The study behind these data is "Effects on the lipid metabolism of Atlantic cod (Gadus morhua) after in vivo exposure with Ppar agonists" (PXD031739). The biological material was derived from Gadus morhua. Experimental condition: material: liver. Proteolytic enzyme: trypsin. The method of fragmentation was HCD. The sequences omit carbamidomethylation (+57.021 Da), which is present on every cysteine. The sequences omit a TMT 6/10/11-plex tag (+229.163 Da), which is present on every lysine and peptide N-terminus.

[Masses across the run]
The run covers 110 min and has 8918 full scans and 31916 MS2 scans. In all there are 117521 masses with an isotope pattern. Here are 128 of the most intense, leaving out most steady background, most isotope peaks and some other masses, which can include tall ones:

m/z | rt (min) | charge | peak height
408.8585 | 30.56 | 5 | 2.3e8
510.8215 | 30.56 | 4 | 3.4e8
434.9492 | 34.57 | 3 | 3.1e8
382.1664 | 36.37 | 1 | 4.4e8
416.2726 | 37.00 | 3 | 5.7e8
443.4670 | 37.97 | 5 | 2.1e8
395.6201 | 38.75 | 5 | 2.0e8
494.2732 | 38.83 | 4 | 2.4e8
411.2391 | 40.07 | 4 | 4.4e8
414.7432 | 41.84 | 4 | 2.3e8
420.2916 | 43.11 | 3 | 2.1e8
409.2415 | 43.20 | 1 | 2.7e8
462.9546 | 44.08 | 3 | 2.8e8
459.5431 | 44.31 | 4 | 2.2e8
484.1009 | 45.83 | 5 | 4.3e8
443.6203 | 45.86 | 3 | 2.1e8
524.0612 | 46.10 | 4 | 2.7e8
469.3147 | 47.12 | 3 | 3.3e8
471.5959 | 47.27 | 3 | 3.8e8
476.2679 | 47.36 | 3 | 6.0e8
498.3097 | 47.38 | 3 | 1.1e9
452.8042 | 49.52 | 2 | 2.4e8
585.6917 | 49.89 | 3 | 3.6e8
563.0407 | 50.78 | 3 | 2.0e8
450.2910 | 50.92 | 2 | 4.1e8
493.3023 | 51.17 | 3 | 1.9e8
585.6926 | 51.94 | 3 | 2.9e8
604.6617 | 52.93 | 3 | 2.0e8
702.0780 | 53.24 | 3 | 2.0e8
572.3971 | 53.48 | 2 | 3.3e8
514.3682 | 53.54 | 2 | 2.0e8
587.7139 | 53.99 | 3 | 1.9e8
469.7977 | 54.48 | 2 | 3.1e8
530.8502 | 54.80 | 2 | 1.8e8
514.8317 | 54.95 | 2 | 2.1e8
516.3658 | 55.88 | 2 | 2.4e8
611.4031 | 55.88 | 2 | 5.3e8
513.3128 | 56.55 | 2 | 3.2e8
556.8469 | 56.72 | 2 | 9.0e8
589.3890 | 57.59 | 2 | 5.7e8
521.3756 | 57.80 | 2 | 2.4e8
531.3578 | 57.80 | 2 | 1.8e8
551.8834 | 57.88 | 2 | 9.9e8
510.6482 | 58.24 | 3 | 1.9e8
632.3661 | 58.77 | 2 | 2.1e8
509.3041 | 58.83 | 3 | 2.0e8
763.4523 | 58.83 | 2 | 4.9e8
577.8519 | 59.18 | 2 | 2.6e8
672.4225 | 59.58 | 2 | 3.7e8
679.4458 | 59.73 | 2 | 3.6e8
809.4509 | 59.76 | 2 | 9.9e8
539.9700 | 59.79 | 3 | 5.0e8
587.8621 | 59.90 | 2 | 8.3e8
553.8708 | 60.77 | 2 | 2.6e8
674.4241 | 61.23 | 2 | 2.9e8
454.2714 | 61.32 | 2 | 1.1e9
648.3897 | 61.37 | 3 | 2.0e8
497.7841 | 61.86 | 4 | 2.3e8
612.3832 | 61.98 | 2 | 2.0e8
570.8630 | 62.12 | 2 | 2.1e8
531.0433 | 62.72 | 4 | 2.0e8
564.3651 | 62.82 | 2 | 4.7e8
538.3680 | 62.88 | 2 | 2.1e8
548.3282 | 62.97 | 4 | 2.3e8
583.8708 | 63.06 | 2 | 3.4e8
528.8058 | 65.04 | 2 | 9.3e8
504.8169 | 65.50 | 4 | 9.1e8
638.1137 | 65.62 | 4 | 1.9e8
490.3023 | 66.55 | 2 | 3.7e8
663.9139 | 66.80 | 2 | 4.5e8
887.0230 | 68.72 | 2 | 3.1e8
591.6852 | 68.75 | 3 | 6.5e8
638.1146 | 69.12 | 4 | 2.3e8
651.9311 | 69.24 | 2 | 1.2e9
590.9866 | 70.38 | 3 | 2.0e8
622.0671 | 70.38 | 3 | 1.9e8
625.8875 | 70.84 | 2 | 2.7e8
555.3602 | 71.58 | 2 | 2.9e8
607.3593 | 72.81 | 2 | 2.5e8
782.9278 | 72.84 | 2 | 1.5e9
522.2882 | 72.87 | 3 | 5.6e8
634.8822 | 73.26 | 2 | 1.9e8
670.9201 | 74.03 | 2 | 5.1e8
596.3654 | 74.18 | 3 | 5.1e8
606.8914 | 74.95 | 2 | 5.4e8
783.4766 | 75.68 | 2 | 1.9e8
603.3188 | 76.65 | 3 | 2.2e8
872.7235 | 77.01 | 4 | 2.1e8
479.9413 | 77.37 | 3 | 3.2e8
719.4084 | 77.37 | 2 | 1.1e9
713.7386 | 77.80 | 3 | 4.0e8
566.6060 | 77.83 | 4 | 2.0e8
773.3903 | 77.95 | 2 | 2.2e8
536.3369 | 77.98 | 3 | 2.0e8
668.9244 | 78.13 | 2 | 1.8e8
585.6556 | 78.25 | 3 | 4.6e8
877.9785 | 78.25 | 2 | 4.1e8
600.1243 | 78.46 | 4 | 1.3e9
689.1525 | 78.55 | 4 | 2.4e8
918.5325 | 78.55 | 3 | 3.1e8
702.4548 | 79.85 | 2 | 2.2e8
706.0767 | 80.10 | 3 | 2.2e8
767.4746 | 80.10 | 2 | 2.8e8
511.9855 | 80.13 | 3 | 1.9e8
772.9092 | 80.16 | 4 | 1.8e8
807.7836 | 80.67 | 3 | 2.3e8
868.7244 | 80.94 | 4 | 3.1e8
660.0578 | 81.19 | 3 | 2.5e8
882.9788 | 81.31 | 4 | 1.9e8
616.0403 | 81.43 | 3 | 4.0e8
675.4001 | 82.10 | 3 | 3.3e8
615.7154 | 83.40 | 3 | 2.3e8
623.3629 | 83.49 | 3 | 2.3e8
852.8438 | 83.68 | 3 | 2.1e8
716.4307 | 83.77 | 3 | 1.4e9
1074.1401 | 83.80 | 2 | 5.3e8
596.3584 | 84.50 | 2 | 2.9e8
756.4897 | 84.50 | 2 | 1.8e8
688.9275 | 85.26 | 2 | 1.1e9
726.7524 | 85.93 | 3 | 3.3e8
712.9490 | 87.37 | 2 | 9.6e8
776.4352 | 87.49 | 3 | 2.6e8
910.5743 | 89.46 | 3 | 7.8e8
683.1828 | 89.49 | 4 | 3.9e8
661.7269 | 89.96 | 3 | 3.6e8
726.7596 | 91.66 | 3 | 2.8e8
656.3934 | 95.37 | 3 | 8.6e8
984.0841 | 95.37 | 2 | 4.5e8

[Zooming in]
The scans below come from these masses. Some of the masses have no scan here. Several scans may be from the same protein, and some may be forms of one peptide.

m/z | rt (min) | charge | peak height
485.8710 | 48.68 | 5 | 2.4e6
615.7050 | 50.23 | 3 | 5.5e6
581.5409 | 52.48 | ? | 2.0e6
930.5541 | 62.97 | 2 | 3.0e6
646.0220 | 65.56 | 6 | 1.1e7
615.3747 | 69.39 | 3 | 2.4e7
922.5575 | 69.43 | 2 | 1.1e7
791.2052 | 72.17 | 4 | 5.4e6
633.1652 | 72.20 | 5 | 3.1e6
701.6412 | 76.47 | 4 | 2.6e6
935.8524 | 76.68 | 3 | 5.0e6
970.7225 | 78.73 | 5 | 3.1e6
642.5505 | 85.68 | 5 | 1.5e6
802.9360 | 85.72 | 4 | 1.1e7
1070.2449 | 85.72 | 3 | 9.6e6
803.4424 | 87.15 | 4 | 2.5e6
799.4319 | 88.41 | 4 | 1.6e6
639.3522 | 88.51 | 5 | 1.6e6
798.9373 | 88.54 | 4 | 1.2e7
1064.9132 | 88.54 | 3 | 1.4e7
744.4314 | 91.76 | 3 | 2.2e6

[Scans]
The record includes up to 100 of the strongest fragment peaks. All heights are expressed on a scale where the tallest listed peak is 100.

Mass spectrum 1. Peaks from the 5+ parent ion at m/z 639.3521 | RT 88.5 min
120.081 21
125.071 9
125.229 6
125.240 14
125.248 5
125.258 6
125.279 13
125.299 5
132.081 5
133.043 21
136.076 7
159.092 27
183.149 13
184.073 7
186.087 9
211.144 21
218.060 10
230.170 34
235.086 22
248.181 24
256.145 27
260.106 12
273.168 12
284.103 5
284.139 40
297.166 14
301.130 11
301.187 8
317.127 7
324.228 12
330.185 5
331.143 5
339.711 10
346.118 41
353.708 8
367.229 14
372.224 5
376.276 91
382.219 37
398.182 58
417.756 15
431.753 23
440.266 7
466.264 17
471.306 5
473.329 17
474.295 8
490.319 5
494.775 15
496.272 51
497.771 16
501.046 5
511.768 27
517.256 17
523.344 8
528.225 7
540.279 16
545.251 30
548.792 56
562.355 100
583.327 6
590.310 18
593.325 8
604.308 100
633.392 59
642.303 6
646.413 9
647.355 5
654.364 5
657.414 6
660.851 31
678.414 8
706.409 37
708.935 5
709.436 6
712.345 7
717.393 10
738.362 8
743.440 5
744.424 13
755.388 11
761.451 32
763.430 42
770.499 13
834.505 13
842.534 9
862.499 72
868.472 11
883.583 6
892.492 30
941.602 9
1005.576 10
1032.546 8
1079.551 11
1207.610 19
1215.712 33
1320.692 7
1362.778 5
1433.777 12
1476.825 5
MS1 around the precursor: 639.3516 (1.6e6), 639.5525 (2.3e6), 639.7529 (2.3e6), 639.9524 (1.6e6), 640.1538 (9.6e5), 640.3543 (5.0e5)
Proposed sequence: HEPIGVCGQIIPWNFPLLMQAWK
Conf.: 0.99
Other possibilities: n/a
From: Aldehyde dehydrogenase, mitochondrial-like (LOC115554282, A0A8C5AY54)
Fragment assignments: 120.081 -> imm(F); 133.043 -> imm(C(cam)); 159.092 -> imm(W); 183.149 -> internal PI-CO; 186.087 -> internal GQ; 211.144 -> internal PI; 218.060 -> internal CG; 230.170 -> tag ion; 256.145 -> internal PW-CO; 260.106 -> internal VC; 273.168 -> y2-NH3++; 284.139 -> internal PW; 297.166 -> b3++; 301.130 -> internal WN; 317.127 -> internal GVC; 324.228 -> internal IIP; 331.143 -> internal MQA; 346.118 -> internal CGQ; 353.708 -> b4++; 367.229 -> b1; 376.276 -> y1; 382.219 -> b5++; 398.182 -> internal PWN; 431.753 -> b6++; 494.775 -> y6-NH3++; 496.272 -> b2; 511.768 -> b7++; 540.279 -> b8++; 545.251 -> internal PWNF; 562.355 -> y2; 583.327 -> internal PLLMQ; 593.325 -> b3; 604.308 -> b9++; 633.392 -> y3; 642.303 -> internal PWNFP; 654.364 -> internal PLLMQA; 660.851 -> b10++; 678.414 -> a4; 706.409 -> b4; 717.393 -> b11++; 743.440 -> y4-H2O; 744.424 -> y4-NH3; 755.388 -> internal PWNFPL; 761.451 -> y4; 763.430 -> b5; 834.505 -> a6; 862.499 -> b6; 892.492 -> y5; 1005.576 -> y6; 1079.551 -> b8; 1207.610 -> b9; 1215.712 -> y8; 1320.692 -> b10; 1362.778 -> y9; 1433.777 -> b11; 1476.825 -> y10

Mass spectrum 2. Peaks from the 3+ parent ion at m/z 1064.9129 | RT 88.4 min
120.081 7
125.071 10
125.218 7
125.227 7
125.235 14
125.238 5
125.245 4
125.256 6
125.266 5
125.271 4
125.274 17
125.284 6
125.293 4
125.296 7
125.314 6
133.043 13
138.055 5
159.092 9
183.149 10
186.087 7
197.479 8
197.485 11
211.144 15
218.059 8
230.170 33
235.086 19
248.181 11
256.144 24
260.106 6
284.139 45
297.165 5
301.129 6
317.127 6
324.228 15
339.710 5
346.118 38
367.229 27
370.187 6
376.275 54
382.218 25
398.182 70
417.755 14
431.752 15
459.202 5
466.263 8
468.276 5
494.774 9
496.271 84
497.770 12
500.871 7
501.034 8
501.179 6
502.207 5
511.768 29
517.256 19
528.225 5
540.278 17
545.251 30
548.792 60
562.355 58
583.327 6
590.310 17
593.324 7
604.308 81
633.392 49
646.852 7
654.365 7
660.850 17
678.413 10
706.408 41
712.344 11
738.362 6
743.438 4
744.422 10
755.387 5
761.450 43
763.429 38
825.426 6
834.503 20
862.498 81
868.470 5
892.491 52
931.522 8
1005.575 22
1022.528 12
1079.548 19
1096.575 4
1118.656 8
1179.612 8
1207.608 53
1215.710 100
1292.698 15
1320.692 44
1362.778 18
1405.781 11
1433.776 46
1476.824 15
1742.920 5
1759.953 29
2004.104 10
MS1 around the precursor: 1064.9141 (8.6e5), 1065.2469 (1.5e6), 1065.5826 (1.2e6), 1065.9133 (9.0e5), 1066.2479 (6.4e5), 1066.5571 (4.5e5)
Same neutral mass as scan 1, in a different charge state and at about the same time. Recurring here: scan 1's y2, y3, y4, y5, y6, y8, y9 and y10.
Proposed sequence: HEPIGVCGQIIPWNFPLLMQAWK
Conf.: 0.99
Other possibilities: n/a
From: Aldehyde dehydrogenase, mitochondrial-like (LOC115554282, A0A8C5AY54)
Fragment assignments: 120.081 -> imm(F); 133.043 -> imm(C(cam)); 159.092 -> imm(W); 183.149 -> internal PI-CO; 186.087 -> internal GQ; 211.144 -> internal PI; 218.059 -> internal CG; 230.170 -> tag ion; 256.144 -> internal PW-CO; 260.106 -> internal VC; 284.139 -> internal PW; 297.165 -> b3++; 301.129 -> internal WN; 317.127 -> internal GVC; 324.228 -> internal IIP; 346.118 -> internal CGQ; 367.229 -> b1; 376.275 -> y1; 382.218 -> b5++; 398.182 -> internal PWN; 431.752 -> b6++; 459.202 -> internal CGQI; 468.276 -> a2; 494.774 -> y6-NH3++; 496.271 -> b2; 511.768 -> b7++; 540.278 -> b8++; 545.251 -> internal PWNF; 562.355 -> y2; 583.327 -> internal PLLMQ; 593.324 -> b3; 604.308 -> b9++; 633.392 -> y3; 654.365 -> internal PLLMQA; 660.850 -> b10++; 678.413 -> a4; 706.408 -> b4; 743.438 -> y4-H2O; 744.422 -> y4-NH3; 755.387 -> internal PWNFPL; 761.450 -> y4; 763.429 -> b5; 834.503 -> a6; 862.498 -> b6; 892.491 -> y5; 1005.575 -> y6; 1022.528 -> b7; 1079.548 -> b8; 1118.656 -> y7; 1179.612 -> a9; 1207.608 -> b9; 1215.710 -> y8; 1292.698 -> a10; 1320.692 -> b10; 1362.778 -> y9; 1405.781 -> a11; 1433.776 -> b11; 1476.824 -> y10; 1742.920 -> y12-NH3; 1759.953 -> y12

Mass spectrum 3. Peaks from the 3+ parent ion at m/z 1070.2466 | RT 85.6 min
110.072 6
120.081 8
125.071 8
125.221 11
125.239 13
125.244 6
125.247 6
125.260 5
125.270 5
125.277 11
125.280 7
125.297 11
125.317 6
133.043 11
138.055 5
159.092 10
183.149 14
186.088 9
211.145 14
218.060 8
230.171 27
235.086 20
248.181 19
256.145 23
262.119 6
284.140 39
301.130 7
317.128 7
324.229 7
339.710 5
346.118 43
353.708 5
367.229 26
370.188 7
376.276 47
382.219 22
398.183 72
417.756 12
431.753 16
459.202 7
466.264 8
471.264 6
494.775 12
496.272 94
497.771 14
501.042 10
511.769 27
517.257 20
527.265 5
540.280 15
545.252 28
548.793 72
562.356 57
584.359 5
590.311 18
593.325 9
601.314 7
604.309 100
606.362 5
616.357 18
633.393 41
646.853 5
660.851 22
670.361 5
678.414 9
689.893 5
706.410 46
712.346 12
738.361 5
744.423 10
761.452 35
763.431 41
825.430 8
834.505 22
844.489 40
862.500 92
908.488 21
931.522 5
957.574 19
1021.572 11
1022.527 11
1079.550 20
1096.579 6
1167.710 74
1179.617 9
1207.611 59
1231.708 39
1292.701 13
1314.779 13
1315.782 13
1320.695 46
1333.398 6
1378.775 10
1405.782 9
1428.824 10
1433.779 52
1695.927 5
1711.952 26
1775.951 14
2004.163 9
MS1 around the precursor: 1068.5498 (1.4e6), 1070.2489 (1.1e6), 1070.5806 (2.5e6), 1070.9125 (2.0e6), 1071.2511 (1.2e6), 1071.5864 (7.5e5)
Against scan 1, this peptide measures about 15.99 Da heavier. Shared peaks include scan 1's b9++, b10, b10++, b11, y1, y2, y3 and y4. Shifted by that mass: that scan's y5 to 908.488, y6 to 1021.572, y8 to 1231.708, y9 to 1378.775.
Proposed sequence: HEPIGVCGQIIPWNFPLLM(+15.99)QAWK
Conf.: 0.99
Other possibilities: n/a
From: Aldehyde dehydrogenase, mitochondrial-like (LOC115554282, A0A8C5AY54)
Fragment assignments: 110.072 -> imm(H); 120.081 -> imm(F); 133.043 -> imm(C(cam)); 159.092 -> imm(W); 183.149 -> internal PI-CO; 186.088 -> internal GQ; 211.145 -> internal PI; 218.060 -> internal CG; 230.171 -> tag ion; 256.145 -> internal PW-CO; 262.119 -> internal NF; 284.140 -> internal PW; 301.130 -> internal WN; 317.128 -> internal GVC; 324.229 -> internal IIP; 346.118 -> internal CGQ; 353.708 -> b4++; 367.229 -> b1; 376.276 -> y1; 382.219 -> b5++; 398.183 -> internal PWN; 431.753 -> b6++; 459.202 -> internal CGQI; 471.264 -> internal PLLM(+15.99); 496.272 -> b2; 511.769 -> b7++; 527.265 -> internal PIGVC; 540.280 -> b8++; 545.252 -> internal PWNF; 562.356 -> y2; 584.359 -> y8-CH4SO++; 593.325 -> b3; 604.309 -> b9++; 616.357 -> y8++; 633.393 -> y3; 660.851 -> b10++; 670.361 -> internal PLLM(+15.99)QA; 678.414 -> a4; 689.893 -> y9++; 706.410 -> b4; 744.423 -> y4-NH3; 761.452 -> y4; 763.431 -> b5; 834.505 -> a6; 844.489 -> b6-H2O; 862.500 -> b6; 908.488 -> y5; 957.574 -> y6-CH4SO; 1021.572 -> y6; 1022.527 -> b7; 1079.550 -> b8; 1167.710 -> y8-CH4SO; 1179.617 -> a9; 1207.611 -> b9; 1231.708 -> y8; 1292.701 -> a10; 1314.779 -> y9-CH4SO; 1315.782 -> y9-CH4SO isotope; 1320.695 -> b10; 1378.775 -> y9; 1405.782 -> a11; 1428.824 -> y10-CH4SO; 1433.779 -> b11; 1711.952 -> y12-CH4SO; 1775.951 -> y12

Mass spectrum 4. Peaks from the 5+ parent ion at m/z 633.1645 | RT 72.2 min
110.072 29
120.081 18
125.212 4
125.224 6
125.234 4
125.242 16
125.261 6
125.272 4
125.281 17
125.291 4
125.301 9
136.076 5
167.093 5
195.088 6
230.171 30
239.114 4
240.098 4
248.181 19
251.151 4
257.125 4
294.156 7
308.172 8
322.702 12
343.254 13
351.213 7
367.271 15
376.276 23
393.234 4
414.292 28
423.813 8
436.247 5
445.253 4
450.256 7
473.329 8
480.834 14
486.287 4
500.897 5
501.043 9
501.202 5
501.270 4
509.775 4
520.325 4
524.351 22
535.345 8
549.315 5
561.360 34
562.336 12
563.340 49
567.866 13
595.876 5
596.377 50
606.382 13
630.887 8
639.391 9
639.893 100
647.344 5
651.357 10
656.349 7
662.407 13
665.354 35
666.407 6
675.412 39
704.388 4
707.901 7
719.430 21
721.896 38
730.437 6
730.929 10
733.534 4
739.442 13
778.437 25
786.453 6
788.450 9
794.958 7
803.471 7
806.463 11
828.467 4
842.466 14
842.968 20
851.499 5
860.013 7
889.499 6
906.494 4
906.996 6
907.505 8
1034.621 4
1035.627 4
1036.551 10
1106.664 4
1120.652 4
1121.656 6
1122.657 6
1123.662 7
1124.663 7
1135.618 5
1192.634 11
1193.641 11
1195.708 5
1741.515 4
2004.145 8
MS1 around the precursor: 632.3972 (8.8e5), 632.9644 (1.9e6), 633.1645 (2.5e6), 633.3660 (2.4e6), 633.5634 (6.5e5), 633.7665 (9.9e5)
Proposed sequence: LAFTGSTEVGHLIQQASGSSNLKK picked at isotope +1
Conf.: 0.99
Other possibilities: n/a
From: Aldehyde dehydrogenase, mitochondrial-like (LOC115554282, A0A8C5AY54)
Fragment assignments: 110.072 -> imm(H); 120.081 -> imm(F); 167.093 -> internal GH-CO; 195.088 -> internal GH; 230.171 -> tag ion; 251.151 -> internal HL; 257.125 -> internal QQ; 294.156 -> internal VGH; 308.172 -> internal GHL; 343.254 -> b1; 367.271 -> y2++; 376.276 -> y1; 414.292 -> b2; 423.813 -> y3++; 480.834 -> y4++; 524.351 -> y5++; 561.360 -> b3; 567.866 -> y6++; 596.377 -> y7++; 630.887 -> y8-H2O++; 639.893 -> y8++; 656.349 -> b11-H2O++; 662.407 -> b4; 665.354 -> b11++; 666.407 -> y9-H2O++; 675.412 -> y9++; 719.430 -> b5; 721.896 -> b12++; 730.437 -> y10-H2O++; 730.929 -> y10-NH3++; 733.534 -> y2; 739.442 -> y10++; 778.437 -> b13++; 788.450 -> b6-H2O; 794.958 -> y11-NH3++; 803.471 -> y11++; 806.463 -> b6; 842.466 -> b14++; 842.968 -> b14++ isotope; 851.499 -> y12-NH3++; 860.013 -> y12++; 889.499 -> b7-H2O; 906.494 -> b15++; 906.996 -> b15++ isotope; 907.505 -> b7; 1036.551 -> b8; 1135.618 -> b9; 1192.634 -> b10; 1193.641 -> b10 isotope

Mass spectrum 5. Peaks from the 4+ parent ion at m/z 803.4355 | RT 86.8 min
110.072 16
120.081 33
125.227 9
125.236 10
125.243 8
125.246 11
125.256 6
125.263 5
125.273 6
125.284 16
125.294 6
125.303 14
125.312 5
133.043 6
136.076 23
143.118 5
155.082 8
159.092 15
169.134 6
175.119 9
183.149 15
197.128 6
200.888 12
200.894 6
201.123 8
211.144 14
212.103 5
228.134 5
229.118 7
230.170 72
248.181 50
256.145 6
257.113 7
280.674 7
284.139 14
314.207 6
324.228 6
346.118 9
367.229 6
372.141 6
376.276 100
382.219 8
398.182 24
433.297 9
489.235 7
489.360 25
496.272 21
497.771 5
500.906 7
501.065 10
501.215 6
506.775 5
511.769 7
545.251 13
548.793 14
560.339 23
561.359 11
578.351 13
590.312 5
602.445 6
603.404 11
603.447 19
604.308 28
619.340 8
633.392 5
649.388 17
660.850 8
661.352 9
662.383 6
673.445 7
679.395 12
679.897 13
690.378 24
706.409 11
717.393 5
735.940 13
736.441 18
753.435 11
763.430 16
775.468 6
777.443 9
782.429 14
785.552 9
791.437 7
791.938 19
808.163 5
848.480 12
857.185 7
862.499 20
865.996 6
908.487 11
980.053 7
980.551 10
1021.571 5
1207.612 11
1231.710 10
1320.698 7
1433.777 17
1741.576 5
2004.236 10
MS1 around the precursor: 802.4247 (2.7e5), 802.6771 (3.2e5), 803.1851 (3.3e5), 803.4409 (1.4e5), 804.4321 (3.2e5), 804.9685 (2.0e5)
Proposed sequence: HEPIGVCGQIIPWNFPLLMQAW(+15.99)K picked at isotope +2
Conf.: 0.98
Other possibilities: n/a
From: Aldehyde dehydrogenase, mitochondrial-like (LOC115554282, A0A8C5AY54)
Fragment assignments: 110.072 -> imm(H); 120.081 -> imm(F); 133.043 -> imm(C(cam)); 159.092 -> imm(W); 230.170 -> tag ion; 324.228 -> internal IIP; 346.118 -> internal CGQ; 367.229 -> b1; 376.276 -> y1; 382.219 -> b5++; 398.182 -> internal PWN; 496.272 -> b2; 511.769 -> b7++; 545.251 -> internal PWNF; 560.339 -> y2-H2O; 578.351 -> y2; 604.308 -> b9++; 649.388 -> y3; 660.850 -> b10++; 661.352 -> b10++ isotope; 706.409 -> b4; 717.393 -> b11++; 763.430 -> b5; 777.443 -> y4; 862.499 -> b6; 908.487 -> y5; 1021.571 -> y6; 1207.612 -> b9; 1231.710 -> y8; 1320.698 -> b10; 1433.777 -> b11

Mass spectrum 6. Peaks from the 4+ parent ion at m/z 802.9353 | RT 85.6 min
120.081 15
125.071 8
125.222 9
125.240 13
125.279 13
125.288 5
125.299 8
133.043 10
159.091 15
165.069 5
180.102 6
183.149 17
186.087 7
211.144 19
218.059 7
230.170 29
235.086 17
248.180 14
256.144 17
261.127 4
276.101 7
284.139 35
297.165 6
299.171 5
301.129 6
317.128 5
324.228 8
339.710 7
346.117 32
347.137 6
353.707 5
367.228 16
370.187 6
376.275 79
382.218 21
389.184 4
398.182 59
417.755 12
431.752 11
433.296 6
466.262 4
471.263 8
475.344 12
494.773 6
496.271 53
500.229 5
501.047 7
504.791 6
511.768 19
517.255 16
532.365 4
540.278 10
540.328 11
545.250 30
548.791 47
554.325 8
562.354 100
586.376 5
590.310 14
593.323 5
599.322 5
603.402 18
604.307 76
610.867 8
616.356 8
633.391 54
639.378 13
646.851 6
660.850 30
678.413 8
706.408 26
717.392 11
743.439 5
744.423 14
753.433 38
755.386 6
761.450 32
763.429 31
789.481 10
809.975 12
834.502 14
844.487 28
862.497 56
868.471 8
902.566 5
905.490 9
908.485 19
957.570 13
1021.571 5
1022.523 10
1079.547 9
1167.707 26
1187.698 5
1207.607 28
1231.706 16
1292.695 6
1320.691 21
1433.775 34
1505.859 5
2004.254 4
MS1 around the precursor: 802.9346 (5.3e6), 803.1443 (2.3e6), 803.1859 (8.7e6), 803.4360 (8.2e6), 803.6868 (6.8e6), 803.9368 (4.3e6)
Same neutral mass as scan 3, at another charge and at about the same time. Shared peaks include scan 3's y1, y2, y3, y4, y5, y6, y8 and y8++.
Proposed sequence: HEPIGVCGQIIPWNFPLLM(+15.99)QAWK
Conf.: 0.99
Other possibilities: n/a
From: Aldehyde dehydrogenase, mitochondrial-like (LOC115554282, A0A8C5AY54)
Fragment assignments: 120.081 -> imm(F); 133.043 -> imm(C(cam)); 159.091 -> imm(W); 183.149 -> internal PI-CO; 186.087 -> internal GQ; 211.144 -> internal PI; 218.059 -> internal CG; 230.170 -> tag ion; 256.144 -> internal PW-CO; 261.127 -> internal LM(+15.99); 276.101 -> internal M(+15.99)Q; 284.139 -> internal PW; 297.165 -> b3++; 299.171 -> internal GQI; 301.129 -> internal WN; 317.128 -> internal GVC; 324.228 -> internal IIP; 346.117 -> internal CGQ; 347.137 -> internal M(+15.99)QA; 353.707 -> b4++; 367.228 -> b1; 376.275 -> y1; 382.218 -> b5++; 389.184 -> internal LM(+15.99)Q; 398.182 -> internal PWN; 431.752 -> b6++; 471.263 -> internal PLLM(+15.99); 496.271 -> b2; 511.768 -> b7++; 540.278 -> b8++; 545.250 -> internal PWNF; 562.354 -> y2; 593.323 -> b3; 599.322 -> internal PLLM(+15.99)Q; 604.307 -> b9++; 616.356 -> y8++; 633.391 -> y3; 660.850 -> b10++; 678.413 -> a4; 706.408 -> b4; 717.392 -> b11++; 743.439 -> y4-H2O; 744.423 -> y4-NH3; 755.386 -> internal PWNFPL; 761.450 -> y4; 763.429 -> b5; 834.502 -> a6; 844.487 -> b6-H2O; 862.497 -> b6; 908.485 -> y5; 957.570 -> y6-CH4SO; 1021.571 -> y6; 1022.523 -> b7; 1079.547 -> b8; 1167.707 -> y8-CH4SO; 1207.607 -> b9; 1231.706 -> y8; 1292.695 -> a10; 1320.691 -> b10; 1433.775 -> b11

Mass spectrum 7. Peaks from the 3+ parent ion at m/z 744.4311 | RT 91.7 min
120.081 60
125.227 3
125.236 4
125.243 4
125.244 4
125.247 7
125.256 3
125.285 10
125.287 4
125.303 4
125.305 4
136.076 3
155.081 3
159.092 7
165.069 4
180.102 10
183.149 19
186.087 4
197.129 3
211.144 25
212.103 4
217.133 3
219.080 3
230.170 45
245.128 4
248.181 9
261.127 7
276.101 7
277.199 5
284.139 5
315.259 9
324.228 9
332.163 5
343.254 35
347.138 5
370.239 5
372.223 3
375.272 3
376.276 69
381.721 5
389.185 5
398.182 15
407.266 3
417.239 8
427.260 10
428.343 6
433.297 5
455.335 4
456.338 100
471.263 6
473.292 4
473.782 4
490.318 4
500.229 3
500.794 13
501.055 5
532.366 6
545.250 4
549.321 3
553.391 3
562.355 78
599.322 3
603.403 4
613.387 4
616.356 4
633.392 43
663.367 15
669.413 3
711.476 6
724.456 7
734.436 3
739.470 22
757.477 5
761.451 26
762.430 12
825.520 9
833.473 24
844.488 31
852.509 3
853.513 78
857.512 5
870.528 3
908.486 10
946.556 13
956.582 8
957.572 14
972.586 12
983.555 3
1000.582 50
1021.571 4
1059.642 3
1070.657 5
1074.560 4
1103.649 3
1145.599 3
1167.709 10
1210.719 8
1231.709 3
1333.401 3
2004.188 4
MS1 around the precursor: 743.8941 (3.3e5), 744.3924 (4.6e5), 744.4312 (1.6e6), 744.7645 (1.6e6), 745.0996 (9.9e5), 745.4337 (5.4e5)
Compared with scan 6, this peptide measures about 977.44 Da lighter. Shared peaks include that scan's y1, y2, y3, y4, y5, y6, y8 and y8++. Moved by the same mass: scan 6's b10 to 343.254 (b1 here), b11 to 456.338 (b2 here).
Proposed sequence: IIPWNFPLLM(+15.99)QAWK
Conf.: 0.99
Other possibilities: n/a
From: Aldehyde dehydrogenase, mitochondrial-like (LOC115554282, A0A8C5AY54)
Fragment assignments: 120.081 -> imm(F); 159.092 -> imm(W); 183.149 -> internal IP-CO; 211.144 -> internal IP; 217.133 -> internal FP-CO; 230.170 -> tag ion; 245.128 -> internal FP; 261.127 -> internal LM(+15.99); 276.101 -> internal M(+15.99)Q; 284.139 -> internal PW; 315.259 -> a1; 324.228 -> internal PLL; 343.254 -> b1; 347.138 -> internal M(+15.99)QA; 376.276 -> y1; 389.185 -> internal LM(+15.99)Q; 398.182 -> internal PWN; 428.343 -> a2; 456.338 -> b2; 471.263 -> internal PLLM(+15.99); 545.250 -> internal PWNF; 553.391 -> b3; 562.355 -> y2; 599.322 -> internal PLLM(+15.99)Q; 616.356 -> y8++; 633.392 -> y3; 711.476 -> a4; 739.470 -> b4; 761.451 -> y4; 825.520 -> a5; 844.488 -> y5-CH4SO; 853.513 -> b5; 908.486 -> y5; 957.572 -> y6-CH4SO; 972.586 -> a6; 983.555 -> b6-NH3; 1000.582 -> b6; 1021.571 -> y6; 1070.657 -> y7-CH4SO; 1167.709 -> y8-CH4SO; 1210.719 -> b8; 1231.709 -> y8

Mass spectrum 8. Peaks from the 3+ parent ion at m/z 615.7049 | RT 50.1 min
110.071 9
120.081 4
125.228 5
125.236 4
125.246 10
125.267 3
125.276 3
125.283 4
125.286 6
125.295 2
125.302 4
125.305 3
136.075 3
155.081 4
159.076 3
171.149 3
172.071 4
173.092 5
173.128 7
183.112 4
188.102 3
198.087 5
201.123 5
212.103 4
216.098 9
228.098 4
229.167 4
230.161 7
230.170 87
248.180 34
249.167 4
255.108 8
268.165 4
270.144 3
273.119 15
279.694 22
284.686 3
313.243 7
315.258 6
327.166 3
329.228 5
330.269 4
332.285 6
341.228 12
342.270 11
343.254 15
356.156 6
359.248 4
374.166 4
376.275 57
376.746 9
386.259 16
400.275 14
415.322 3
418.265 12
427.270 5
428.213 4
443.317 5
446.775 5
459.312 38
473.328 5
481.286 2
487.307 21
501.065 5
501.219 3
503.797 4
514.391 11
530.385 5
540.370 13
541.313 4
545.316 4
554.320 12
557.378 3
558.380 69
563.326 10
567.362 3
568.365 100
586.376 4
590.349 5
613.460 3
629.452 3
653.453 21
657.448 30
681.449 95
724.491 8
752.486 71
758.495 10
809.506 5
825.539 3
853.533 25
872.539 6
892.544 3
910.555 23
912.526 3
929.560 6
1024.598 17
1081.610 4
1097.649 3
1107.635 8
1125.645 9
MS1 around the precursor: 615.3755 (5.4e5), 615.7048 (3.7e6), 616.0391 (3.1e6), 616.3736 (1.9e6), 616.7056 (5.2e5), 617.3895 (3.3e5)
Proposed sequence: LGPALATGNTIVMK picked at isotope +1
Conf.: 0.90
Other possibilities: n/a
From: Aldehyde dehydrogenase, mitochondrial-like (LOC115554282, A0A8C5AY54)
Fragment assignments: 230.170 -> tag ion; 255.108 -> internal TGN-H2O; 273.119 -> internal TGN; 315.258 -> a1; 343.254 -> b1; 359.248 -> y1-NH3; 374.166 -> internal TGNT; 376.275 -> y1; 400.275 -> b2; 540.370 -> a4; 568.365 -> b4; 653.453 -> a5; 681.449 -> b5; 724.491 -> a6; 752.486 -> b6; 825.539 -> a7; 853.533 -> b7; 892.544 -> b8-H2O; 910.555 -> b8; 1024.598 -> b9; 1097.649 -> a10; 1107.635 -> b10-H2O; 1125.645 -> b10

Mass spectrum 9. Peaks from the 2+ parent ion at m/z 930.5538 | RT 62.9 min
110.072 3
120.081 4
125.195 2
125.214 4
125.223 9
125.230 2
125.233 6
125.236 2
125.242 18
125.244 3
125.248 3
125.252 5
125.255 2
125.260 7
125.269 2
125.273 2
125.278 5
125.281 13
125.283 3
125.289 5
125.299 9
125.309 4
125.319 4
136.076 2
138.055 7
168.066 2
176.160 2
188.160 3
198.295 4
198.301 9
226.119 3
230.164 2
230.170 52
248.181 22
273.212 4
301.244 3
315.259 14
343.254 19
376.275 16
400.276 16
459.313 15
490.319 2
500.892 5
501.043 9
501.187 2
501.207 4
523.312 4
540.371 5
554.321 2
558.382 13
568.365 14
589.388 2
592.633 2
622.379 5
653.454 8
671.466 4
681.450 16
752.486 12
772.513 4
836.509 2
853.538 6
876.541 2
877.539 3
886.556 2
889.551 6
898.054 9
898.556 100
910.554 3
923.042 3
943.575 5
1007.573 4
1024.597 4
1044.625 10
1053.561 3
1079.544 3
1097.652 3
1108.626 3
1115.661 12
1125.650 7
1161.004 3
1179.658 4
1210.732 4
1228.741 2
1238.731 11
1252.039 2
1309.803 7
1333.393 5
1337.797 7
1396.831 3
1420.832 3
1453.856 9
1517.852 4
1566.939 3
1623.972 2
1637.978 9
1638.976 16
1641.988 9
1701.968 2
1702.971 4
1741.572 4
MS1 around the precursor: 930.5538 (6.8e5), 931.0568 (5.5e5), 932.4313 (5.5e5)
Proposed sequence: LGPALATGNTIVM(+15.99)K
Conf.: 0.99
Other possibilities: n/a
From: Aldehyde dehydrogenase, mitochondrial-like (LOC115554282, A0A8C5AY54)
Fragment assignments: 226.119 -> internal GPA; 230.170 -> tag ion; 315.259 -> a1; 343.254 -> b1; 376.275 -> y1; 400.276 -> b2; 459.313 -> y2-CH4SO; 523.312 -> y2; 540.371 -> a4; 558.382 -> y3-CH4SO; 568.365 -> b4; 622.379 -> y3; 653.454 -> a5; 671.466 -> y4-CH4SO; 681.450 -> b5; 752.486 -> b6; 772.513 -> y5-CH4SO; 836.509 -> y5; 853.538 -> b7; 886.556 -> y6-CH4SO; 898.556 -> p-CH4SO++; 910.554 -> b8; 943.575 -> y7-CH4SO; 1007.573 -> y7; 1024.597 -> b9; 1044.625 -> y8-CH4SO; 1097.652 -> a10; 1108.626 -> y8; 1115.661 -> y9-CH4SO; 1125.650 -> b10; 1179.658 -> y9; 1210.732 -> a11; 1228.741 -> y10-CH4SO; 1238.731 -> b11; 1309.803 -> a12; 1337.797 -> b12; 1396.831 -> y12-CH4SO; 1420.832 -> b13-CH4SO; 1453.856 -> y13-CH4SO; 1517.852 -> y13

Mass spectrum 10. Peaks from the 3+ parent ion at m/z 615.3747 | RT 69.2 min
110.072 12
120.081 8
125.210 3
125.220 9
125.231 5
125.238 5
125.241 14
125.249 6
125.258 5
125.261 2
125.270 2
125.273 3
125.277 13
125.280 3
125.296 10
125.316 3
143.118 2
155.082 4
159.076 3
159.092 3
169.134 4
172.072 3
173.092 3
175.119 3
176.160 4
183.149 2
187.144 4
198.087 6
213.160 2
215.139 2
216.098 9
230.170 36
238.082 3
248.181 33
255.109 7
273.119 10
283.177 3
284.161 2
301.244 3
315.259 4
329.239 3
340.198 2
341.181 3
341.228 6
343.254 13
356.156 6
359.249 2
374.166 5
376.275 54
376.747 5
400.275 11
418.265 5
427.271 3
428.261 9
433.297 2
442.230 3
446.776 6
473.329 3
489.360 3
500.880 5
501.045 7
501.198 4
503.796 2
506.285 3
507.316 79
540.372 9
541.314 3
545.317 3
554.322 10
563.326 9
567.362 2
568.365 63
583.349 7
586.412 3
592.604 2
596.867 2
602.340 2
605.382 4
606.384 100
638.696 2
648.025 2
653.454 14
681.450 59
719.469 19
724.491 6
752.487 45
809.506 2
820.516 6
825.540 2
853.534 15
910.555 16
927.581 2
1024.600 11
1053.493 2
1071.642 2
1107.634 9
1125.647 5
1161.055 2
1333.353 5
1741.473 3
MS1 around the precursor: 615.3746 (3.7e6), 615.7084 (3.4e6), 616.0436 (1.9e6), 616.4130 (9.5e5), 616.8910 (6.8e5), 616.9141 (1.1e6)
Relative to scan 9, the neutral mass is about 15.99 Da lighter. Recurring here: scan 9's b4, b5, b6, b7, b8, b9, b10 and y1. Moved by the same mass: scan 9's y2 to 507.316, y3 to 606.384, y5 to 820.516.
Proposed sequence: LGPALATGNTIVMK
Conf.: 0.99
Other possibilities: n/a
From: Aldehyde dehydrogenase, mitochondrial-like (LOC115554282, A0A8C5AY54)
Fragment assignments: 155.082 -> internal GP; 159.076 -> internal TG; 172.072 -> internal GN; 173.092 -> internal AT; 187.144 -> internal TI-CO; 198.087 -> internal NT-H2O; 213.160 -> internal IV; 215.139 -> internal TI; 216.098 -> internal NT; 230.170 -> tag ion; 255.109 -> internal TGN-H2O; 273.119 -> internal TGN; 315.259 -> a1; 343.254 -> b1; 359.249 -> y1-NH3; 374.166 -> internal TGNT; 376.275 -> y1; 400.275 -> b2; 507.316 -> y2; 540.372 -> a4; 568.365 -> b4; 606.384 -> y3; 653.454 -> a5; 681.450 -> b5; 719.469 -> y4; 724.491 -> a6; 752.487 -> b6; 820.516 -> y5; 825.540 -> a7; 853.534 -> b7; 910.555 -> b8; 1024.600 -> b9; 1107.634 -> b10-H2O; 1125.647 -> b10

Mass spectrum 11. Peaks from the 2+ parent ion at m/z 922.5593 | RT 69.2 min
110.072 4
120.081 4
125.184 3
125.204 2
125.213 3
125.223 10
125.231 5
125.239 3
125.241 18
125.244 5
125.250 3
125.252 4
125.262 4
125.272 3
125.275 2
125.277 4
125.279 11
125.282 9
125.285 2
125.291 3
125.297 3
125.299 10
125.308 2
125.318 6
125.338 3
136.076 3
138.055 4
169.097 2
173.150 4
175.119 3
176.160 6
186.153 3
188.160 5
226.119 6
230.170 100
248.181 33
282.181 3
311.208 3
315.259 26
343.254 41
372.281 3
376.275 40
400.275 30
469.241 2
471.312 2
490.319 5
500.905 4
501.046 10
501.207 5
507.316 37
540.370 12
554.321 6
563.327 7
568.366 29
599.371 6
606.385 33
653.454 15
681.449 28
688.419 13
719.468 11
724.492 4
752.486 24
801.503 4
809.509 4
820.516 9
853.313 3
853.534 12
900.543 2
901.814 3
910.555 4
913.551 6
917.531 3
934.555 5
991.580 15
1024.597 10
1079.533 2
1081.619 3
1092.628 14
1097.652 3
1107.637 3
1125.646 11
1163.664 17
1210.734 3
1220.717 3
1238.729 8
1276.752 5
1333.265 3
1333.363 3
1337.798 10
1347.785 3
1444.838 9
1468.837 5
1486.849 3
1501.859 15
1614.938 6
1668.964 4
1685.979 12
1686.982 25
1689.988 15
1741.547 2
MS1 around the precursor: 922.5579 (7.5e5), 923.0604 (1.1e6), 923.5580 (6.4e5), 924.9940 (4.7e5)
The same neutral mass as scan 10, at another charge and at about the same time. The peaks in common include scan 10's b8, b9, b10, y1, y2, y3, y4 and y5.
Proposed sequence: LGPALATGNTIVMK
Conf.: 0.99
Other possibilities: n/a
From: Aldehyde dehydrogenase, mitochondrial-like (LOC115554282, A0A8C5AY54)
Fragment assignments: 169.097 -> internal PA; 226.119 -> internal GPA; 230.170 -> tag ion; 282.181 -> internal PAL; 315.259 -> a1; 343.254 -> b1; 372.281 -> a2; 376.275 -> y1; 400.275 -> b2; 507.316 -> y2; 540.370 -> a4; 568.366 -> b4; 606.385 -> y3; 653.454 -> a5; 681.449 -> b5; 719.468 -> y4; 724.492 -> a6; 752.486 -> b6; 820.516 -> y5; 853.534 -> b7; 910.555 -> b8; 913.551 -> p-H2O++; 917.531 -> y6-NH3; 934.555 -> y6; 991.580 -> y7; 1024.597 -> b9; 1092.628 -> y8; 1097.652 -> a10; 1107.637 -> b10-H2O; 1125.646 -> b10; 1163.664 -> y9; 1210.734 -> a11; 1220.717 -> b11-H2O; 1238.729 -> b11; 1276.752 -> y10; 1337.798 -> b12; 1347.785 -> y11; 1444.838 -> y12; 1468.837 -> b13; 1501.859 -> y13

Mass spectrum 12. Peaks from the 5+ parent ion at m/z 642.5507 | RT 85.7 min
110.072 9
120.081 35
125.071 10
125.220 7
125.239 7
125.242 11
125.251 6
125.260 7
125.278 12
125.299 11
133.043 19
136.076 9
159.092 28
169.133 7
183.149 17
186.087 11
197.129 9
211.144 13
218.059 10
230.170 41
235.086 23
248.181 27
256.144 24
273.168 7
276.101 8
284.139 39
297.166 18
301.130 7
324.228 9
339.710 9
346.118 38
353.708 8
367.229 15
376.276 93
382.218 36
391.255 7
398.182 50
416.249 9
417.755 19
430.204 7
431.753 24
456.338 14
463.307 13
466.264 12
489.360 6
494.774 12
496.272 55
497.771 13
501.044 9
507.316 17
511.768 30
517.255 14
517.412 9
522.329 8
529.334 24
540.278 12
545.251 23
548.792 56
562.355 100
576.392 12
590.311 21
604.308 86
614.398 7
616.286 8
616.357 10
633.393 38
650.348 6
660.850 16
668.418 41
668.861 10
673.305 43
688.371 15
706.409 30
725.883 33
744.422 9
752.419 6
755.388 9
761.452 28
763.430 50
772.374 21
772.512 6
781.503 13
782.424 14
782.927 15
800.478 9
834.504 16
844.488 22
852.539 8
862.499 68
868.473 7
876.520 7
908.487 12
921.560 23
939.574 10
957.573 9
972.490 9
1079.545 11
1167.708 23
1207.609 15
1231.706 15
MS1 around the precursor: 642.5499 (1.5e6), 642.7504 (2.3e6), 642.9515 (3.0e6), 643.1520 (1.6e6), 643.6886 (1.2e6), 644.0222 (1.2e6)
The same neutral mass as scan 3, at another charge and at about the same time. Recurring here: scan 3's b10++, y1, y2, y3, y4, y5, y8 and y8++.
Proposed sequence: HEPIGVCGQIIPWNFPLLM(+15.99)QAWK
Conf.: 0.99
Other possibilities: n/a
From: Aldehyde dehydrogenase, mitochondrial-like (LOC115554282, A0A8C5AY54)
Fragment assignments: 110.072 -> imm(H); 120.081 -> imm(F); 133.043 -> imm(C(cam)); 159.092 -> imm(W); 183.149 -> internal PI-CO; 186.087 -> internal GQ; 211.144 -> internal PI; 218.059 -> internal CG; 230.170 -> tag ion; 256.144 -> internal PW-CO; 273.168 -> y2-NH3++; 276.101 -> internal M(+15.99)Q; 284.139 -> internal PW; 297.166 -> b3++; 301.130 -> internal WN; 324.228 -> internal IIP; 346.118 -> internal CGQ; 353.708 -> b4++; 367.229 -> b1; 376.276 -> y1; 382.218 -> b5++; 398.182 -> internal PWN; 431.753 -> b6++; 496.272 -> b2; 511.768 -> b7++; 540.278 -> b8++; 545.251 -> internal PWNF; 562.355 -> y2; 604.308 -> b9++; 616.357 -> y8++; 633.393 -> y3; 660.850 -> b10++; 706.409 -> b4; 744.422 -> y4-NH3; 755.388 -> internal PWNFPL; 761.452 -> y4; 763.430 -> b5; 834.504 -> a6; 844.488 -> b6-H2O; 862.499 -> b6; 908.487 -> y5; 957.573 -> y6-CH4SO; 1079.545 -> b8; 1167.708 -> y8-CH4SO; 1207.609 -> b9; 1231.706 -> y8

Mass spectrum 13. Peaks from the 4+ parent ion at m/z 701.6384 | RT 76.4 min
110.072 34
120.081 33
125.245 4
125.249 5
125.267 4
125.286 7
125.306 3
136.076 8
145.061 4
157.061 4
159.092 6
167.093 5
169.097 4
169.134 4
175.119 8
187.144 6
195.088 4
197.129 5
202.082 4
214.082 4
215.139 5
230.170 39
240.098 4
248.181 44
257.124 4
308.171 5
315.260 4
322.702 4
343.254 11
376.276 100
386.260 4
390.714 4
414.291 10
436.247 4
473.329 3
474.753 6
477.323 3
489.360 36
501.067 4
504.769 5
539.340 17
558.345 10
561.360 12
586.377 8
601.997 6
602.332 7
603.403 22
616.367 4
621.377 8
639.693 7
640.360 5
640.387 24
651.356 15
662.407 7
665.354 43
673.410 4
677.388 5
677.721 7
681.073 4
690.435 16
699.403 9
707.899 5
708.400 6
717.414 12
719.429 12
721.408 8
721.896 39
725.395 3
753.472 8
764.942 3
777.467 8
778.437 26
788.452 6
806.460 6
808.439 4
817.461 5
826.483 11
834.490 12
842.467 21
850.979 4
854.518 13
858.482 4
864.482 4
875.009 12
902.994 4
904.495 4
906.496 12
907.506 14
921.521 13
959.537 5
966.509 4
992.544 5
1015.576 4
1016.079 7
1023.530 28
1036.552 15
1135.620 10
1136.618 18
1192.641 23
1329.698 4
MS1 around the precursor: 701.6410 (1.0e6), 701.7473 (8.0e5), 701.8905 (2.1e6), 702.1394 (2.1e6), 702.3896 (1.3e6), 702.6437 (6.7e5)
Proposed sequence: LAFTGSTEVGHLIQQASGSSNLK
Conf.: 0.99
Other possibilities: n/a
From: Aldehyde dehydrogenase, mitochondrial-like (LOC115554282, A0A8C5AY54)
Fragment assignments: 110.072 -> imm(H); 120.081 -> imm(F); 145.061 -> internal GS; 167.093 -> internal GH-CO; 195.088 -> internal GH; 202.082 -> internal SN; 230.170 -> tag ion; 257.124 -> internal QQ; 308.171 -> internal GHL; 315.260 -> a1; 343.254 -> b1; 376.276 -> y1; 414.291 -> b2; 489.360 -> y2; 561.360 -> b3; 586.377 -> y3-NH3; 603.403 -> y3; 662.407 -> b4; 665.354 -> b11++; 673.410 -> y4-NH3; 690.435 -> y4; 719.429 -> b5; 721.896 -> b12++; 777.467 -> y5; 778.437 -> b13++; 788.452 -> b6-H2O; 806.460 -> b6; 817.461 -> y6-NH3; 834.490 -> y6; 842.467 -> b14++; 904.495 -> y7-NH3; 906.496 -> b15++; 907.506 -> b7; 921.521 -> y7; 1036.552 -> b8; 1135.620 -> b9; 1192.641 -> b10; 1329.698 -> b11

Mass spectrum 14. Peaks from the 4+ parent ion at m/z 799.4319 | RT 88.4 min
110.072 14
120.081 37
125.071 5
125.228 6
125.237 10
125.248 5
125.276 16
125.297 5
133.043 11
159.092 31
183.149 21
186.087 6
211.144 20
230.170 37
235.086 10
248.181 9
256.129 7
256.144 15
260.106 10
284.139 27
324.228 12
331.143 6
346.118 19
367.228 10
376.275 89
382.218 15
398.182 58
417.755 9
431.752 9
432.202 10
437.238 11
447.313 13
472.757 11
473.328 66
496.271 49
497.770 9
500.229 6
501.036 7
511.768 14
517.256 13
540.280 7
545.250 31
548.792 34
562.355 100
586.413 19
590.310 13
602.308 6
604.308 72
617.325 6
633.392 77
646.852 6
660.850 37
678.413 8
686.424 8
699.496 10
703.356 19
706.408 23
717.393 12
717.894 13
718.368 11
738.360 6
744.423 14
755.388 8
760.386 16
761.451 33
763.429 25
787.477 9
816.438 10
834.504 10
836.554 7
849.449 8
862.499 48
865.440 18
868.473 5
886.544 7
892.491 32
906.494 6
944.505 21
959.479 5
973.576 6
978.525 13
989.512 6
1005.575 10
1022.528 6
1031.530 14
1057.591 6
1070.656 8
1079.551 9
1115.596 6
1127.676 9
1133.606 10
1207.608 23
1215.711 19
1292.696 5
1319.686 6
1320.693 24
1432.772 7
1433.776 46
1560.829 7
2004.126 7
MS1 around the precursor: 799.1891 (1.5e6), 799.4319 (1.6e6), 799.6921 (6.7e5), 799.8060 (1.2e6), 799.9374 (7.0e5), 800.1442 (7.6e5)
Proposed sequence: HEPIGVCGQIIPWN(+0.98)FPLLMQAWK picked at isotope +1
Conf.: 0.50
Other possibilities: HEPIGVCGQIIPWNFPLLMQAWK picked at isotope +2 - 0.40
From: Aldehyde dehydrogenase, mitochondrial-like (LOC115554282, A0A8C5AY54)
Fragment assignments under the best match: 110.072 -> imm(H); 120.081 -> imm(F); 133.043 -> imm(C(cam)); 159.092 -> imm(W); 183.149 -> internal PI-CO; 186.087 -> internal GQ; 211.144 -> internal PI; 230.170 -> tag ion; 256.144 -> internal PW-CO; 260.106 -> internal VC; 284.139 -> internal PW; 324.228 -> internal IIP; 331.143 -> internal MQA; 346.118 -> internal CGQ; 367.228 -> b1; 376.275 -> y1; 382.218 -> b5++; 431.752 -> b6++; 496.271 -> b2; 511.768 -> b7++; 540.280 -> b8++; 562.355 -> y2; 604.308 -> b9++; 633.392 -> y3; 660.850 -> b10++; 678.413 -> a4; 706.408 -> b4; 717.393 -> b11++; 717.894 -> b11++ isotope; 744.423 -> y4-NH3; 761.451 -> y4; 763.429 -> b5; 834.504 -> a6; 862.499 -> b6; 892.491 -> y5; 1005.575 -> y6; 1022.528 -> b7; 1079.551 -> b8; 1207.608 -> b9; 1215.711 -> y8; 1292.696 -> y20-NH3++; 1320.693 -> b10; 1433.776 -> b11

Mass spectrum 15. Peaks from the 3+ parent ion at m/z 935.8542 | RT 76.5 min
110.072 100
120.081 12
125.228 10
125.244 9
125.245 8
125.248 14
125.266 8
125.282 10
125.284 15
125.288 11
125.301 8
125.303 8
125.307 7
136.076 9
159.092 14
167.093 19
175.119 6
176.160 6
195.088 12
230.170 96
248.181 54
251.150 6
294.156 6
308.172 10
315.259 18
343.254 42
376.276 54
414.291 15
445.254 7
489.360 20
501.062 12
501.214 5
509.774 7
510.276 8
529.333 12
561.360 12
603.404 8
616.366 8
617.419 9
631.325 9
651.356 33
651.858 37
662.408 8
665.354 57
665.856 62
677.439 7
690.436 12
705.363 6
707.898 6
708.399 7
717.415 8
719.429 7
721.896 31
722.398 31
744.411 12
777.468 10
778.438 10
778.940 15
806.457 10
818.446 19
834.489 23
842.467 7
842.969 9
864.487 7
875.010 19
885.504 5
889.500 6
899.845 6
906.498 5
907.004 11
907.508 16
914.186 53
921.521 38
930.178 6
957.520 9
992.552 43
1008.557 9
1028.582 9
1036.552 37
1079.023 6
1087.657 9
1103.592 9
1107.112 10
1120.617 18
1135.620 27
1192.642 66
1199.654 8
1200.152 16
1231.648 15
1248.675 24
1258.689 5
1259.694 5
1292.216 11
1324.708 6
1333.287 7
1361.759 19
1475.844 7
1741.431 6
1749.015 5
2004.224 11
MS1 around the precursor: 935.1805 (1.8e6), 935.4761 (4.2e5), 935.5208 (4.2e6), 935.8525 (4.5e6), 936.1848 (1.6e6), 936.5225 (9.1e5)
Proposed sequence: LAFTGSTEVGHLIQQASGSSNLK picked at isotope +2
Conf.: 0.99
Other possibilities: n/a
From: Aldehyde dehydrogenase, mitochondrial-like (LOC115554282, A0A8C5AY54)
Fragment assignments: 110.072 -> imm(H); 120.081 -> imm(F); 167.093 -> internal GH-CO; 195.088 -> internal GH; 230.170 -> tag ion; 251.150 -> internal HL; 294.156 -> internal VGH; 308.172 -> internal GHL; 315.259 -> a1; 343.254 -> b1; 376.276 -> y1; 414.291 -> b2; 489.360 -> y2; 561.360 -> b3; 603.404 -> y3; 662.408 -> b4; 665.354 -> b11++; 665.856 -> b11++ isotope; 690.436 -> y4; 719.429 -> b5; 721.896 -> b12++; 722.398 -> b12++ isotope; 777.468 -> y5; 778.438 -> b13++; 778.940 -> b13++ isotope; 806.457 -> b6; 834.489 -> y6; 842.467 -> b14++; 842.969 -> b14++ isotope; 889.500 -> b7-H2O; 906.498 -> b15++; 907.004 -> b15++ isotope; 907.508 -> b7; 921.521 -> y7; 992.552 -> y8; 1008.557 -> a8; 1036.552 -> b8; 1103.592 -> y9-NH3; 1120.617 -> y9; 1135.620 -> b9; 1192.642 -> b10; 1231.648 -> y10-NH3; 1248.675 -> y10; 1361.759 -> y11

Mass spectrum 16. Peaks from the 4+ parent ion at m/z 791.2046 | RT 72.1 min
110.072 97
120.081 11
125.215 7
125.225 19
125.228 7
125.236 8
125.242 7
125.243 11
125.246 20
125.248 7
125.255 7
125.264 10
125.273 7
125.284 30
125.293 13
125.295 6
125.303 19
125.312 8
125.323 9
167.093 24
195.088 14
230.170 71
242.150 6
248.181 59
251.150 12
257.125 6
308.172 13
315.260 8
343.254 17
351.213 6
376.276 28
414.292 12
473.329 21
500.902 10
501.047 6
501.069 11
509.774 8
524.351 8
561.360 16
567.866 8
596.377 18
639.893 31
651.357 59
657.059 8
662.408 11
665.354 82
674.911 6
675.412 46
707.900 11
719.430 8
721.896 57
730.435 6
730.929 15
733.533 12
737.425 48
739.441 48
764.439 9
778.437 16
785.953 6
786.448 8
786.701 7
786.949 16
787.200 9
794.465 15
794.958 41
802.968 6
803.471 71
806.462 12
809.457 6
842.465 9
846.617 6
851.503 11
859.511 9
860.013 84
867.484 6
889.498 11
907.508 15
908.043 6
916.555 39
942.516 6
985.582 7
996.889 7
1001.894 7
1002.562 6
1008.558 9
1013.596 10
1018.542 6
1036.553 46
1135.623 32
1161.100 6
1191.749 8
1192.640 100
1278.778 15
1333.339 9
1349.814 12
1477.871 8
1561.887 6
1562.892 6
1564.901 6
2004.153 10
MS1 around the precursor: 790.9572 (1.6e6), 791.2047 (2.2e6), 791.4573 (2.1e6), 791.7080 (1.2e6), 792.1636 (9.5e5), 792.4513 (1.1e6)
Proposed sequence: LAFTGSTEVGHLIQQASGSSNLKK picked at isotope +1
Conf.: 0.99
Other possibilities: n/a
From: Aldehyde dehydrogenase, mitochondrial-like (LOC115554282, A0A8C5AY54)
Fragment assignments: 110.072 -> imm(H); 120.081 -> imm(F); 167.093 -> internal GH-CO; 195.088 -> internal GH; 230.170 -> tag ion; 242.150 -> internal IQ; 251.150 -> internal HL; 257.125 -> internal QQ; 308.172 -> internal GHL; 315.260 -> a1; 343.254 -> b1; 376.276 -> y1; 414.292 -> b2; 524.351 -> y5++; 561.360 -> b3; 567.866 -> y6++; 596.377 -> y7++; 639.893 -> y8++; 657.059 -> y14+++; 662.408 -> b4; 665.354 -> b11++; 675.412 -> y9++; 719.430 -> b5; 721.896 -> b12++; 730.435 -> y10-H2O++; 730.929 -> y10-NH3++; 733.533 -> y2; 739.441 -> y10++; 778.437 -> b13++; 786.448 -> p-H2O++++; 786.701 -> p-NH3++++; 786.949 -> p-NH3++++ isotope; 787.200 -> p-NH3++++ 2nd isotope; 794.465 -> y11-H2O++; 794.958 -> y11-NH3++; 803.471 -> y11++; 806.462 -> b6; 842.465 -> b14++; 846.617 -> y3; 851.503 -> y12-NH3++; 860.013 -> y12++; 867.484 -> y21+++; 889.498 -> b7-H2O; 907.508 -> b7; 908.043 -> y13-NH3++; 916.555 -> y13++; 1008.558 -> a8; 1013.596 -> y15++; 1018.542 -> b8-H2O; 1036.553 -> b8; 1135.623 -> b9; 1191.749 -> y7; 1192.640 -> b10; 1278.778 -> y8; 1349.814 -> y9; 1477.871 -> y10

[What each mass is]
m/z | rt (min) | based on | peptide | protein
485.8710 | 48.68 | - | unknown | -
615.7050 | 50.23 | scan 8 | LGPALATGNTIVMK picked at isotope +1 | Aldehyde dehydrogenase, mitochondrial-like (A0A8C5AY54)
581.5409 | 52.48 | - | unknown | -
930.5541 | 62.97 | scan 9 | LGPALATGNTIVM(+15.99)K | Aldehyde dehydrogenase, mitochondrial-like (A0A8C5AY54)
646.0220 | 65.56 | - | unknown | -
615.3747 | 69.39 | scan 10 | LGPALATGNTIVMK | Aldehyde dehydrogenase, mitochondrial-like (A0A8C5AY54)
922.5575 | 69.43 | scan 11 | LGPALATGNTIVMK | Aldehyde dehydrogenase, mitochondrial-like (A0A8C5AY54)
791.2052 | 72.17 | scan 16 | LAFTGSTEVGHLIQQASGSSNLKK picked at isotope +1 | Aldehyde dehydrogenase, mitochondrial-like (A0A8C5AY54)
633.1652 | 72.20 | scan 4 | LAFTGSTEVGHLIQQASGSSNLKK picked at isotope +1 | Aldehyde dehydrogenase, mitochondrial-like (A0A8C5AY54)
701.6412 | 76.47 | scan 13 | LAFTGSTEVGHLIQQASGSSNLK | Aldehyde dehydrogenase, mitochondrial-like (A0A8C5AY54)
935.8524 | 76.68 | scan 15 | LAFTGSTEVGHLIQQASGSSNLK picked at isotope +2 | Aldehyde dehydrogenase, mitochondrial-like (A0A8C5AY54)
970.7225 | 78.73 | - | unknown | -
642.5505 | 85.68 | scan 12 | HEPIGVCGQIIPWNFPLLM(+15.99)QAWK | Aldehyde dehydrogenase, mitochondrial-like (A0A8C5AY54)
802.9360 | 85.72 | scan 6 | HEPIGVCGQIIPWNFPLLM(+15.99)QAWK | Aldehyde dehydrogenase, mitochondrial-like (A0A8C5AY54)
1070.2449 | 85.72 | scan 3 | HEPIGVCGQIIPWNFPLLM(+15.99)QAWK | Aldehyde dehydrogenase, mitochondrial-like (A0A8C5AY54)
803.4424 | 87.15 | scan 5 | HEPIGVCGQIIPWNFPLLMQAW(+15.99)K picked at isotope +2 | Aldehyde dehydrogenase, mitochondrial-like (A0A8C5AY54)
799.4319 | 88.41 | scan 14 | HEPIGVCGQIIPWN(+0.98)FPLLMQAWK picked at isotope +1 (uncertain) | Aldehyde dehydrogenase, mitochondrial-like (A0A8C5AY54)
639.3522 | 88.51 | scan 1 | HEPIGVCGQIIPWNFPLLMQAWK | Aldehyde dehydrogenase, mitochondrial-like (A0A8C5AY54)
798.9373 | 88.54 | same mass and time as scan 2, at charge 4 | HEPIGVCGQIIPWNFPLLMQAWK | Aldehyde dehydrogenase, mitochondrial-like (A0A8C5AY54)
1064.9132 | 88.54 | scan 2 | HEPIGVCGQIIPWNFPLLMQAWK | Aldehyde dehydrogenase, mitochondrial-like (A0A8C5AY54)
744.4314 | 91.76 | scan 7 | IIPWNFPLLM(+15.99)QAWK | Aldehyde dehydrogenase, mitochondrial-like (A0A8C5AY54)

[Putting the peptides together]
- Scans 1, 2, 3, 4, 5, 6, 7, 8, 9, 10, 11, 12, 13, 14, 15 and 16: 5 peptides of Aldehyde dehydrogenase, mitochondrial-like (LOC115554282, A0A8C5AY54). These scans cover residues 199-235 and 284-307 of its 559 residues.